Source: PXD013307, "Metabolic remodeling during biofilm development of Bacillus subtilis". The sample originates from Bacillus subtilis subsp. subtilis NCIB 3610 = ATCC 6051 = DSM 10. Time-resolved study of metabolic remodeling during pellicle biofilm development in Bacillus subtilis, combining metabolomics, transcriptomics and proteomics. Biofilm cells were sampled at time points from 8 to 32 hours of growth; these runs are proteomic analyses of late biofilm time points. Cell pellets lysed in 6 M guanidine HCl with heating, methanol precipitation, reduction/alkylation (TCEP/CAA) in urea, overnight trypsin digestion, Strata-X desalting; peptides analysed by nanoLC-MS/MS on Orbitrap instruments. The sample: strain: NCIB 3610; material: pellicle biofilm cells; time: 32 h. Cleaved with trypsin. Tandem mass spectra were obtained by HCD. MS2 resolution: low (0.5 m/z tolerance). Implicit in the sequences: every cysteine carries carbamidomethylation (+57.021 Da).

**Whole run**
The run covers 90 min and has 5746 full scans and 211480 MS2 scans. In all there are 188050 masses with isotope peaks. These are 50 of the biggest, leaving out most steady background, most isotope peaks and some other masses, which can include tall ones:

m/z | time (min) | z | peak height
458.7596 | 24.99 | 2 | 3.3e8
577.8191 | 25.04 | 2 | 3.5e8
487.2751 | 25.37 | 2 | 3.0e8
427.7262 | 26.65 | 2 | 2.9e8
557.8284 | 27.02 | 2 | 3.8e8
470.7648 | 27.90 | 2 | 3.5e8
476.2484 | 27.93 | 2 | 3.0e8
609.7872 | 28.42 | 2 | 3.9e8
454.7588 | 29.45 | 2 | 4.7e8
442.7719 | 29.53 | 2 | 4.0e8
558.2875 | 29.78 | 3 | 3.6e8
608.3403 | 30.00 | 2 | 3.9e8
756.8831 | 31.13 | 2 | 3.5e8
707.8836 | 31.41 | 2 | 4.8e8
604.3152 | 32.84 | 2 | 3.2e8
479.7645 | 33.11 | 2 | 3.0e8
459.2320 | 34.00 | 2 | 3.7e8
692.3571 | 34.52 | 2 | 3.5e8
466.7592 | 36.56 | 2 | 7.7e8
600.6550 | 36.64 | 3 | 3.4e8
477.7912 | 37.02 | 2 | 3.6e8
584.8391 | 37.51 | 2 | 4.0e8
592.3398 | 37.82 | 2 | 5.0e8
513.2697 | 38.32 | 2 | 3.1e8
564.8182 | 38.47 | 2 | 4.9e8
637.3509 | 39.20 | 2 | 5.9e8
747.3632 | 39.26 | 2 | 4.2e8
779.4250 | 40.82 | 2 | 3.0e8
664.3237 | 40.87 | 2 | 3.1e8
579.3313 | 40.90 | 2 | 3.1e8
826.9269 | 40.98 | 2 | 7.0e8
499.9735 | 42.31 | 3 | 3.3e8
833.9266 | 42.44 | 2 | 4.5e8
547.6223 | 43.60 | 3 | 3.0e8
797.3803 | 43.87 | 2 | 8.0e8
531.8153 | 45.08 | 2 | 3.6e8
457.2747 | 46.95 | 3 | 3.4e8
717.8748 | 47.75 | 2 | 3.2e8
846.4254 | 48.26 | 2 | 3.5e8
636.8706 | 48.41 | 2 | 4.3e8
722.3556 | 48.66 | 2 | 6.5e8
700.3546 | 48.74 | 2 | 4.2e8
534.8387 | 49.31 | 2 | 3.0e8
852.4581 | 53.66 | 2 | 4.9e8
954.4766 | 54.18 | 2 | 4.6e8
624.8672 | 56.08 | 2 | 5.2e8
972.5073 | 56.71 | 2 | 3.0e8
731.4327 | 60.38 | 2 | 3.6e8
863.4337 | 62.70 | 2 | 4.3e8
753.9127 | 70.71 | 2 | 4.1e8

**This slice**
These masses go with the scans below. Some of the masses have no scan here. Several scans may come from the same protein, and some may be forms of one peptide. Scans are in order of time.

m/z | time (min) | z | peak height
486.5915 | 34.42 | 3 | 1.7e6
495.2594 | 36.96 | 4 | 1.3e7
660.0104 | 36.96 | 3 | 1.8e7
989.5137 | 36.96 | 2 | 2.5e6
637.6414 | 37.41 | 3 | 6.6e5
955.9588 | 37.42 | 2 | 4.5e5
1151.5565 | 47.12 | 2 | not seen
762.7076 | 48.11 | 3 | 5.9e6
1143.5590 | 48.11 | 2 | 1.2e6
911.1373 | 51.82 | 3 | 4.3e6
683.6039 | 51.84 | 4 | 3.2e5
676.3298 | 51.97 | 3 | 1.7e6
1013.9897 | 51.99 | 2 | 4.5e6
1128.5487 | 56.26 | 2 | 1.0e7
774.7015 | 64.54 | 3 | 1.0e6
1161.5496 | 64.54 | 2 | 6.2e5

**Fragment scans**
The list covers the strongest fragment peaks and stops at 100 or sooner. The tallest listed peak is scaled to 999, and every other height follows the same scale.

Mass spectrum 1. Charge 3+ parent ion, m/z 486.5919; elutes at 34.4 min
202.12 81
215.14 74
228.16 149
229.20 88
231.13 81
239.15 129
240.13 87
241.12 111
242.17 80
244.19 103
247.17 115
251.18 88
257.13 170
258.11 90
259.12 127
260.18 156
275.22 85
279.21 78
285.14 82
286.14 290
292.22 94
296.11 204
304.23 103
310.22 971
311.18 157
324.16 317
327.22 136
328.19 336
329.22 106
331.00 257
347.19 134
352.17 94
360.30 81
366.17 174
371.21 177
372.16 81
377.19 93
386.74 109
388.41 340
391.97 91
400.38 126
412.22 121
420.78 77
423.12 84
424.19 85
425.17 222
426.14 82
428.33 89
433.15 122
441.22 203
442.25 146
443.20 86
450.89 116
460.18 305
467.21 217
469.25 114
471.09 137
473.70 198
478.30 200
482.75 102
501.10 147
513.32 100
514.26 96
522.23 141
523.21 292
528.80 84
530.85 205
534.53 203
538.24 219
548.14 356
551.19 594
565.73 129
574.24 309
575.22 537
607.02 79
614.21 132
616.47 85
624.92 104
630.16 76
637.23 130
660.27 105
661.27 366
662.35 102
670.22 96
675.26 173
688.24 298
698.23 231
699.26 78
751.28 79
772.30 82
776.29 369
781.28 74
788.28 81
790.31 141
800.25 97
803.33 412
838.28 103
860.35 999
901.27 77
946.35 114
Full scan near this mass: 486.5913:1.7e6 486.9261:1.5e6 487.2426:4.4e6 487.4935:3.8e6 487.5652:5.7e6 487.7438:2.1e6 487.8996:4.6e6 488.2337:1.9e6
Peak assignments: 260.18 -> y2 +LK | 574.24 -> y6 | 661.27 -> y7 +S | 790.31 -> y8 +E | 460.18 -> y9^2+ +Q | 565.73 -> y11^2+ +IV | 257.13 -> b3 +NAA | 328.19 -> b4 +A | 441.22 -> b5 +I | 901.27 -> y9-NH3 | 423.12 -> b5-H2O | 424.19 -> b5-NH3 | 522.23 -> b6-H2O | 523.21 -> b6-NH3 | 662.35 -> y7 13C
Shortlist:
#1 NAAAIVQESGADALK, 99%

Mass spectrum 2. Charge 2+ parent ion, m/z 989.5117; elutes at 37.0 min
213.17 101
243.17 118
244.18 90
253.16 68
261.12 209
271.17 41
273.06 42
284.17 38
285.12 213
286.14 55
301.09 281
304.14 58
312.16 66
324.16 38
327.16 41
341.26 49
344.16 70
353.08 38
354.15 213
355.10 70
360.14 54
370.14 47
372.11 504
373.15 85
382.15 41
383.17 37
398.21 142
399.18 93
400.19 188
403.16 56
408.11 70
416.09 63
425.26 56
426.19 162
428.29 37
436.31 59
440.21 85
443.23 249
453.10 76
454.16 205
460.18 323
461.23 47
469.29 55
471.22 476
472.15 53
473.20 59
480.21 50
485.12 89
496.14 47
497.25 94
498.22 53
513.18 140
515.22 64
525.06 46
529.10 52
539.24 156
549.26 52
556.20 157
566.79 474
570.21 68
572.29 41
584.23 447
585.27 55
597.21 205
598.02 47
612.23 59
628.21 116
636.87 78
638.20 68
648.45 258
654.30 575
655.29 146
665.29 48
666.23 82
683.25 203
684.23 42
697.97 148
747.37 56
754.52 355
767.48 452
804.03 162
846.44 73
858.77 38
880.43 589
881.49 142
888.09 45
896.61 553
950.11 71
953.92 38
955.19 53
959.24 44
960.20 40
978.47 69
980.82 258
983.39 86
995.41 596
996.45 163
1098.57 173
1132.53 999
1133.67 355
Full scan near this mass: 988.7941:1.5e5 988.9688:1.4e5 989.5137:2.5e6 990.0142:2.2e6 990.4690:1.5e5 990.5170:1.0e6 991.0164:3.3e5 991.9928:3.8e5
Peak assignments: 304.14 -> y2 +ER | 403.16 -> y3 +V | 460.18 -> y4 +G | 597.21 -> y5 +H | 654.30 -> y6 +G | 767.48 -> y7 +I | 880.43 -> y8 +I | 995.41 -> y9 +D | 1132.53 -> y10 +H | 566.79 -> y10^2+ | 648.45 -> y11^2+ +Y | 697.97 -> y12^2+ +V | 754.52 -> y13^2+ +L | 804.03 -> y14^2+ +V | 896.61 -> y16^2+ +GQ | 953.92 -> y17^2+ +D | 372.11 -> b4 | 471.22 -> b5 +V | 584.23 -> b6 +L | 683.25 -> b7 +V | 846.44 -> b8 +Y | 983.39 -> b9 +H | 1098.57 -> b10 +D | 978.47 -> y9-NH3 | 354.15 -> b4-H2O | 453.10 -> b5-H2O | 454.16 -> b5-NH3 | 665.29 -> b7-H2O | 666.23 -> b7-NH3 | 344.16 -> a4 | 556.20 -> a6 | 443.23 -> a5 or y4-NH3 | 373.15 -> b4 13C | 461.23 -> y4 13C | 472.15 -> b5 13C | 585.27 -> b6 13C | 598.02 -> y5 13C | 684.23 -> b7 13C | 881.49 -> y8 13C | 996.45 -> y9 13C | 1133.67 -> y10 13C
Shortlist:
#1 ADGQVLVYHDIIGHGVER, 99%

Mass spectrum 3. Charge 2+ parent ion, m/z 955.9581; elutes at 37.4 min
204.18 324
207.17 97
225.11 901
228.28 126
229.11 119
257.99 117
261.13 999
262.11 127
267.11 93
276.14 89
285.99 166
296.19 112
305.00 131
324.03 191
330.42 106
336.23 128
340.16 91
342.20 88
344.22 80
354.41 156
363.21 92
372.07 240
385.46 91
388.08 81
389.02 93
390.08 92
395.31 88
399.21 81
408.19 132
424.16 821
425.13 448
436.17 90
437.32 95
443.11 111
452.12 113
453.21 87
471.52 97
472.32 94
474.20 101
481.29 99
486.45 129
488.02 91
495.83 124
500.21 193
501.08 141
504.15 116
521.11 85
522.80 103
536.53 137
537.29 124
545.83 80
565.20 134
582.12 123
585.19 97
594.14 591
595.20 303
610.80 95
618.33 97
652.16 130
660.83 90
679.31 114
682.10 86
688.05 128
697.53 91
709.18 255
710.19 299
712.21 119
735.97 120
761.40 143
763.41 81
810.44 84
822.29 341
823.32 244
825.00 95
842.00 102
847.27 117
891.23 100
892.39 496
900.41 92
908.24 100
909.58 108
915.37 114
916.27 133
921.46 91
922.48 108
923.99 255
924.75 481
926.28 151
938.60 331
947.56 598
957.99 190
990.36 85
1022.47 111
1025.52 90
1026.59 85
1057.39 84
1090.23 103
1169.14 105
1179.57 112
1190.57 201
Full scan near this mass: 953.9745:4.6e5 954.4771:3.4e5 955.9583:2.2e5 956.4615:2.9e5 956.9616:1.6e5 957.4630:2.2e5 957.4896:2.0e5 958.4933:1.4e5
Peak assignments: 204.18 -> y2 +GK | 261.13 -> y3 +G | 424.16 -> y4 +Y | 594.14 -> y6 +GL | 709.18 -> y7 +D | 822.29 -> y8 +L | 921.46 -> y9 +V | 1022.47 -> y10 +T | 225.11 -> b2 +HS | 372.07 -> b3 +F | 500.21 -> b4 +Q | 761.40 -> b6 +M(+15.99)N | 990.36 -> b8 +QT | 207.17 -> b2-H2O | 344.22 -> a3 | 595.20 -> y6 13C
Shortlist:
#1 HSFQM(+15.99)NQTVLDGLYGGK, 99%

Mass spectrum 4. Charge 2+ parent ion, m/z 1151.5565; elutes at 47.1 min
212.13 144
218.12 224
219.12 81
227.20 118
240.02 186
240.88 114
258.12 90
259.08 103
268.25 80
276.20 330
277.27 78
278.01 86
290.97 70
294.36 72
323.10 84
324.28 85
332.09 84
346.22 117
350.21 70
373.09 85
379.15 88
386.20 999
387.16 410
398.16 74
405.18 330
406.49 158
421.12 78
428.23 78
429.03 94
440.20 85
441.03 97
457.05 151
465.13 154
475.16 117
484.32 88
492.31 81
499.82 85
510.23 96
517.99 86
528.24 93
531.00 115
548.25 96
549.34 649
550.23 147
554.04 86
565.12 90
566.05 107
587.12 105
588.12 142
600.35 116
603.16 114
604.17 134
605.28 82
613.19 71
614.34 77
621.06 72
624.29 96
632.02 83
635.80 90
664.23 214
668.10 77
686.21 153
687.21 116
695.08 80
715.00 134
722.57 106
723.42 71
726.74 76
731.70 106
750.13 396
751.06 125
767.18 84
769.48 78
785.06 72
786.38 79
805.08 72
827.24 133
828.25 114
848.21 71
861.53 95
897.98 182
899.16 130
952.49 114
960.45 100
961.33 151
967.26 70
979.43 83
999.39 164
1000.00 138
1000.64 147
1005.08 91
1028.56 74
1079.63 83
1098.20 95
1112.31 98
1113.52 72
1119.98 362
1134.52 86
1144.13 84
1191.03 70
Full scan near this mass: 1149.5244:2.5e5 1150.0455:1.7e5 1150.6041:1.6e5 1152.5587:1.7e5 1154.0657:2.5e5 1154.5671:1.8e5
Peak assignments: 218.12 -> y2 +AK | 386.20 -> y4 +PA | 549.34 -> y5 +Y | 664.23 -> y6 +D | 827.24 -> y7 +Y | 999.39 -> y9 +TA | 1112.31 -> y10 +L | 276.20 -> b2 +M(+15.99)K | 405.18 -> b3 +E | 492.31 -> b4 +S | 621.06 -> b5 +E | 750.13 -> b6 +E | 960.45 -> b8 +PI | 258.12 -> b2-H2O | 259.08 -> b2-NH3 | 475.16 -> b4-NH3 | 603.16 -> b5-H2O | 604.17 -> b5-NH3 | 550.23 -> y5 13C | 751.06 -> b6 13C
Shortlist:
#1 M(+15.99)KESEEPIVMLTAYDYPAAK, 99%

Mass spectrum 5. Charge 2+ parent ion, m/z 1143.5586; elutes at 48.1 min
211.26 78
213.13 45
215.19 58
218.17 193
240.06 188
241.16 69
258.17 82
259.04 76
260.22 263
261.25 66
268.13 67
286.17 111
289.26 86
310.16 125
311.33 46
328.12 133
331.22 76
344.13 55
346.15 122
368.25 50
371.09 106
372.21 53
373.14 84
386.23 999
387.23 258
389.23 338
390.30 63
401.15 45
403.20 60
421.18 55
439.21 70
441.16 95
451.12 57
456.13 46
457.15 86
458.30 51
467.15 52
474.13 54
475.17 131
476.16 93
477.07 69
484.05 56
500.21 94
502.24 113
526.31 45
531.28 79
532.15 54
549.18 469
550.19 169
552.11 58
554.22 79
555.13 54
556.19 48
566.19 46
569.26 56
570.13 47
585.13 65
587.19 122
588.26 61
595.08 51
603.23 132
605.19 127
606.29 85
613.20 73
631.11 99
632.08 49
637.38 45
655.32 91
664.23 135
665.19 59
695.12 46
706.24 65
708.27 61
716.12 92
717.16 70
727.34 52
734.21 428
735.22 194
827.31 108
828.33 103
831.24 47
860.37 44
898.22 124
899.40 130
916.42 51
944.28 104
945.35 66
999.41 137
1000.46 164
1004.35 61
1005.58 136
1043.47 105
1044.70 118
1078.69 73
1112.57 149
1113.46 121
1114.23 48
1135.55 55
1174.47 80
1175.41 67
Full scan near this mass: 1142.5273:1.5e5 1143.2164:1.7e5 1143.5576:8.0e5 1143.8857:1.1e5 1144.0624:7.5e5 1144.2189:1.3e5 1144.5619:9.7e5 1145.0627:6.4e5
Against scan 4, the neutral mass is about 16.00 Da lighter. The peaks in common include scan 4's y2, y4, y5, y6, y7, y9 and y10. Shifted by that mass: scan 4's b2 to 260.22, b3 to 389.23, b5 to 605.19, b6 to 734.21, b8 to 944.28.
Peak assignments: 218.17 -> y2 +AK | 289.26 -> y3 +A | 386.23 -> y4 +P | 549.18 -> y5 +Y | 664.23 -> y6 +D | 827.31 -> y7 +Y | 898.22 -> y8 +A | 999.41 -> y9 +T | 1112.57 -> y10 +L | 260.22 -> b2 +MK | 389.23 -> b3 +E | 605.19 -> b5 +SE | 734.21 -> b6 +E | 831.24 -> b7 +P | 944.28 -> b8 +I | 1043.47 -> b9 +V | 1174.47 -> b10 +M | 368.25 -> y4-H2O | 531.28 -> y5-H2O | 371.09 -> b3-H2O | 587.19 -> b5-H2O | 716.12 -> b6-H2O | 706.24 -> a6 | 916.42 -> a8 | 387.23 -> y4 13C | 390.30 -> b3 13C | 550.19 -> y5 13C | 665.19 -> y6 13C | 735.22 -> b6 13C | 945.35 -> b8 13C | 1113.46 -> y10 13C | 1175.41 -> b10 13C
Shortlist:
#1 MKESEEPIVMLTAYDYPAAK, 99%

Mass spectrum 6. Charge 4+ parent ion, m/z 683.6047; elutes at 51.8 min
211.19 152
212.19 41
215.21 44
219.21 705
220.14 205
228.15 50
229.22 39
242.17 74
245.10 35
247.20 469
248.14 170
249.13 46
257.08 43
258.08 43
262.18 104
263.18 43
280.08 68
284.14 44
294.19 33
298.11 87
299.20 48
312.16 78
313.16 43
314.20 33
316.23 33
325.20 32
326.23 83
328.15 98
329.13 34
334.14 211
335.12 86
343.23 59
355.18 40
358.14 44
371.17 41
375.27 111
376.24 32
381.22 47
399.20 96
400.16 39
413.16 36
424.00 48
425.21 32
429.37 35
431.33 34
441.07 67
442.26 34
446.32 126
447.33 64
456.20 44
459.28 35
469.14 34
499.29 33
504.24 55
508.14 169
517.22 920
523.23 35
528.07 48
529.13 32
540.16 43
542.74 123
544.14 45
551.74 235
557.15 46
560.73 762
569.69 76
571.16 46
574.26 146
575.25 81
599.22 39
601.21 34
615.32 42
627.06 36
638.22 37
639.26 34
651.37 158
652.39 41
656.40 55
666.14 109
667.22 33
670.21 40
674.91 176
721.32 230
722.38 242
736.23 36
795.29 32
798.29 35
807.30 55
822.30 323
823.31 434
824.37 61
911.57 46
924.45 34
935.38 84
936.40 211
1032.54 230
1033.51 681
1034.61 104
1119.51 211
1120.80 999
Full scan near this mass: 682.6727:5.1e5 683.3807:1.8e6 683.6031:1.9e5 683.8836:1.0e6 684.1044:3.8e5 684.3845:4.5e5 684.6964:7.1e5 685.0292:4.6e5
Peak assignments: 375.27 -> y3 +SIR | 504.24 -> y4 +E | 651.37 -> y5 +F | 326.23 -> y5^2+ | 807.30 -> y7 +GV | 936.40 -> y8 +E | 574.26 -> y16^3+ | 257.08 -> b3 +NAA | 328.15 -> b4 +A | 1033.51 -> y10-NH3 | 376.24 -> y3 13C | 652.39 -> y5 13C | 1034.61 -> y10-NH3 13C
Shortlist:
#1 NAAAIVQESGADALKLEGGEGVFESIR, 90%

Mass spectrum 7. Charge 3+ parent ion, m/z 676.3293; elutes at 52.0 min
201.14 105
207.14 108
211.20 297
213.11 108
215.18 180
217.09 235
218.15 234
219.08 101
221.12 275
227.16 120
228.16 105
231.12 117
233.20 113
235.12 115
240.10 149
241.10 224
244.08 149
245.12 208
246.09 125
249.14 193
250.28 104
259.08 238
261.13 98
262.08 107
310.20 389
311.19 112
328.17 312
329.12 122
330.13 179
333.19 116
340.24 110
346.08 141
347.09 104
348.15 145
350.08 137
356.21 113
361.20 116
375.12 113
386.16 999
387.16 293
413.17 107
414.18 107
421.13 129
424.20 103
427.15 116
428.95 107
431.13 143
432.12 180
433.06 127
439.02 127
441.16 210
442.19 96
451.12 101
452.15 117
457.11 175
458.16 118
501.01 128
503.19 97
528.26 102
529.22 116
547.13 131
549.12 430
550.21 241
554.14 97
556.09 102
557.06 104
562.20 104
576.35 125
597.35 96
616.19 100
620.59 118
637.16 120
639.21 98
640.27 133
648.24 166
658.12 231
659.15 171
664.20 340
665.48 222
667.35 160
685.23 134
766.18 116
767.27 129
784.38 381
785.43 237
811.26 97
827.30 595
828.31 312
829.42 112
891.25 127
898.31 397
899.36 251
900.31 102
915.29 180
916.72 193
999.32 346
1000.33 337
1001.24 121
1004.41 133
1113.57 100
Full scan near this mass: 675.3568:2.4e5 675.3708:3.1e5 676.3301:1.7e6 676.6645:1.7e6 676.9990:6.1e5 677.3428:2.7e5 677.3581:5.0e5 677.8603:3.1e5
Compared with scan 5, the neutral mass is about 259.14 Da lighter. Recurring here: that scan's y4, y5, y6, y7, y8 and y9. Shifted by that mass: that scan's b5 to 346.08 (b3 here), b8 to 685.23 (b6 here), b9 to 784.38 (b7 here), b10 to 915.29 (b8 here).
Peak assignments: 386.16 -> y4 | 549.12 -> y5 +Y | 664.20 -> y6 +D | 827.30 -> y7 +Y | 898.31 -> y8 +A | 999.32 -> y9 +T | 217.09 -> b2 +ES | 346.08 -> b3 +E | 685.23 -> b6 +EPI | 784.38 -> b7 +V | 915.29 -> b8 +M | 457.11 -> b4-H2O | 554.14 -> b5-H2O | 387.16 -> y4 13C | 785.43 -> b7 13C | 828.31 -> y7 13C | 899.36 -> y8 13C
Shortlist:
#1 ESEEPIVMLTAYDYPAAK, 99%

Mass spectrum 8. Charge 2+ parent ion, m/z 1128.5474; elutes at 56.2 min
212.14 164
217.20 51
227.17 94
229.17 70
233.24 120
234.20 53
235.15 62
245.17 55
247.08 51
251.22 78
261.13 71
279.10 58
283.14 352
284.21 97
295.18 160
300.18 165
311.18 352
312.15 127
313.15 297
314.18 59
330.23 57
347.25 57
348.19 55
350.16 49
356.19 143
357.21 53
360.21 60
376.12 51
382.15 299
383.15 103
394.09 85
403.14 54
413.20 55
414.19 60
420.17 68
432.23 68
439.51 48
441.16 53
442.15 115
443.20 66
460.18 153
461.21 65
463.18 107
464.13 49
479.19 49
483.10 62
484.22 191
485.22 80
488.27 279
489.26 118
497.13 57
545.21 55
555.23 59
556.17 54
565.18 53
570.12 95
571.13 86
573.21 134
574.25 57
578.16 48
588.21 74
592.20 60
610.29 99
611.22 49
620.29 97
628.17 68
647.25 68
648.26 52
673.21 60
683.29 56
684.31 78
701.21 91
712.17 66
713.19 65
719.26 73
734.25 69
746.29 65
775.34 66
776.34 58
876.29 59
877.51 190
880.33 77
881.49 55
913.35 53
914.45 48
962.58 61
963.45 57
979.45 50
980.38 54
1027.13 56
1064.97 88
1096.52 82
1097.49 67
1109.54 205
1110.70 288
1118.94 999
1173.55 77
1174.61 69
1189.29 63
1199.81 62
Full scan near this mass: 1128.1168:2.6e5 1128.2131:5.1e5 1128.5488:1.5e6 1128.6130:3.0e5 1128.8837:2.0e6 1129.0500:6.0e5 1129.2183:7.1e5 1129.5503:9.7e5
Peak assignments: 347.25 -> y3 +LSK | 484.22 -> y4 +H | 647.25 -> y5 +Y | 734.25 -> y6 +S | 1109.54 -> y9 +PFM | 441.16 -> b5 | 588.21 -> b6 +F | 701.21 -> b7 +I | 217.20 -> y2-NH3 | 330.23 -> y3-NH3 | 570.12 -> b6-H2O | 683.29 -> b7-H2O | 684.31 -> b7-NH3 | 413.20 -> a5 | 485.22 -> y4 13C
Shortlist:
#1 GAPNTFIVTDMPFMSYHLSK, 90%

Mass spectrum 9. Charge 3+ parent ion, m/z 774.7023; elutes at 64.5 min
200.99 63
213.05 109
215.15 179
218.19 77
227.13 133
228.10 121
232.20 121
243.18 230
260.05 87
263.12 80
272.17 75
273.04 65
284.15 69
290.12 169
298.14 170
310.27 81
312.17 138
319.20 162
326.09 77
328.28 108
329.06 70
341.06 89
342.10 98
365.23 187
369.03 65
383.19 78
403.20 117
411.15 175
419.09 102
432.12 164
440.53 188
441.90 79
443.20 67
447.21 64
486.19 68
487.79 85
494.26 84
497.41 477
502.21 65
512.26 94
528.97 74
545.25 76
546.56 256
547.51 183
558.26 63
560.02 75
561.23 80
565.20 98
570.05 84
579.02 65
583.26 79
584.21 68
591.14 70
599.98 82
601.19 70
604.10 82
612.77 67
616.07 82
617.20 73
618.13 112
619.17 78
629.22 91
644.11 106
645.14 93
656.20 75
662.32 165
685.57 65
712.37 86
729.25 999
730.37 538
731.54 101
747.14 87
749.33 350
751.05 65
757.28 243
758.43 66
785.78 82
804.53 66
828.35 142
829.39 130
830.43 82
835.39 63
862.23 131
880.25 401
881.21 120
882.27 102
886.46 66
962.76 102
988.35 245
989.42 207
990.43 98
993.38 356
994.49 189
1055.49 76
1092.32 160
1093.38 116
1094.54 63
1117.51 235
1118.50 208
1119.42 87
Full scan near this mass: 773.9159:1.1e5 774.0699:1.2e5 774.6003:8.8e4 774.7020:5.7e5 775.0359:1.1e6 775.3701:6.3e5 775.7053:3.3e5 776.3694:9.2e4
Peak assignments: 218.19 -> y2 +AK | 319.20 -> y3 +T | 432.12 -> y4 +L | 561.23 -> y5 +E | 729.25 -> y7 +PA | 828.35 -> y8 +V | 988.35 -> y9 +C | 1117.51 -> y10 +E | 616.07 -> y11^2+ +L | 290.12 -> b2 +CE | 419.09 -> b3 +E | 618.13 -> b6 +AGA | 749.33 -> b7 +M | 880.25 -> b8 +M | 993.38 -> b9 +L | 497.41 -> b9^2+ | 1092.32 -> b10 +V | 712.37 -> y7-NH3 | 862.23 -> b8-H2O | 730.37 -> y7 13C | 881.21 -> b8 13C | 994.49 -> b9 13C | 1093.38 -> b10 13C | 1118.50 -> y10 13C
Shortlist:
#1 CEEAGAMMLVLECVPAELTAK, 99%

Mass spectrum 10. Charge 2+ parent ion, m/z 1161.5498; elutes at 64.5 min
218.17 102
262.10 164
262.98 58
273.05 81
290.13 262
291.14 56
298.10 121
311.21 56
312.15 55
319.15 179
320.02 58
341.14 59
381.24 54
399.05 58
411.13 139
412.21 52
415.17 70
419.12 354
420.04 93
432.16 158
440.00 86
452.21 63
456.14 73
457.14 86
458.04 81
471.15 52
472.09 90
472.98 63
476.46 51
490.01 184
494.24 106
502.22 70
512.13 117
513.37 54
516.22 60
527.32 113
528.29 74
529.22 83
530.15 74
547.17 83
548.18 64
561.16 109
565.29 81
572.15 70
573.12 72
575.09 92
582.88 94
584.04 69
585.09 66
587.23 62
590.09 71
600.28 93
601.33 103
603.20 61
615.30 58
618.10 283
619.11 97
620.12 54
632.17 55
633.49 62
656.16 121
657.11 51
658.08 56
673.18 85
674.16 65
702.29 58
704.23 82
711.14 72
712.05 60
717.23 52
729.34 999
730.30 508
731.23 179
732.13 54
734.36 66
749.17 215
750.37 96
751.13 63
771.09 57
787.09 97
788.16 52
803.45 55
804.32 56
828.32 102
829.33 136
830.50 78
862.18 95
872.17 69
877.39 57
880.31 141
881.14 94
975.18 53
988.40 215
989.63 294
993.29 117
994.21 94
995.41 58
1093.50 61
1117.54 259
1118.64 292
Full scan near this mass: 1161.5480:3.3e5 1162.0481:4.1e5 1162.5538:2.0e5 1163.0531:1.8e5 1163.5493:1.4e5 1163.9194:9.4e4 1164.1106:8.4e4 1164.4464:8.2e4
Same neutral mass as scan 9, in a different charge state and at about the same time. Recurring here: scan 9's y2, y3, y4, y5, y7, y8, y9 and y10.
Peak assignments: 218.17 -> y2 +AK | 319.15 -> y3 +T | 432.16 -> y4 +L | 561.16 -> y5 +E | 729.34 -> y7 +PA | 828.32 -> y8 +V | 988.40 -> y9 +C | 1117.54 -> y10 +E | 290.13 -> b2 +CE | 419.12 -> b3 +E | 490.01 -> b4 +A | 547.17 -> b5 +G | 618.10 -> b6 +A | 749.17 -> b7 +M | 880.31 -> b8 +M | 993.29 -> b9 +L | 415.17 -> y4-NH3 | 615.30 -> y6-NH3 | 472.09 -> b4-H2O | 862.18 -> b8-H2O | 262.10 -> a2 | 590.09 -> a6 | 420.04 -> b3 13C | 619.11 -> b6 13C | 730.30 -> y7 13C | 750.37 -> b7 13C | 881.14 -> b8 13C | 994.21 -> b9 13C
Shortlist:
#1 CEEAGAMMLVLECVPAELTAK, 99%

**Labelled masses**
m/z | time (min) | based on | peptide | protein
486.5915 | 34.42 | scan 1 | NAAAIVQESGADALK | panB
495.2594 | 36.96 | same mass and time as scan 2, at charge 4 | ADGQVLVYHDIIGHGVER | panB
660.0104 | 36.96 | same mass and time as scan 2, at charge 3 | ADGQVLVYHDIIGHGVER | panB
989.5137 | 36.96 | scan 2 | ADGQVLVYHDIIGHGVER | panB
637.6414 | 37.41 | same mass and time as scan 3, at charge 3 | HSFQM(+15.99)NQTVLDGLYGGK | panB
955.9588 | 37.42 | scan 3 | HSFQM(+15.99)NQTVLDGLYGGK | panB
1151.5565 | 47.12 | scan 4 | M(+15.99)KESEEPIVMLTAYDYPAAK | panB
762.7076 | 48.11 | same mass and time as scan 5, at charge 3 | MKESEEPIVMLTAYDYPAAK | panB
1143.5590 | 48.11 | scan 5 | MKESEEPIVMLTAYDYPAAK | panB
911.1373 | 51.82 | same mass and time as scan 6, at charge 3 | NAAAIVQESGADALKLEGGEGVFESIR | panB
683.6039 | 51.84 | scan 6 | NAAAIVQESGADALKLEGGEGVFESIR | panB
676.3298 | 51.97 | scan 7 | ESEEPIVMLTAYDYPAAK | panB
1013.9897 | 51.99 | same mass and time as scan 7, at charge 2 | ESEEPIVMLTAYDYPAAK | panB
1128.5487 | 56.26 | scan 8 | GAPNTFIVTDMPFMSYHLSK | panB
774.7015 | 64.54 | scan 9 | CEEAGAMMLVLECVPAELTAK | panB
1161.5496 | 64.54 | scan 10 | CEEAGAMMLVLECVPAELTAK | panB

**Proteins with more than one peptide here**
- Scans 1, 2, 3, 4, 5, 6, 7, 8, 9 and 10: 8 peptides of 3-methyl-2-oxobutanoate hydroxymethyltransferase (panB, P52996). These scans cover residues 10-29, 73-92, 98-124, 170-190, 208-225 and 261-277 of its 277 residues.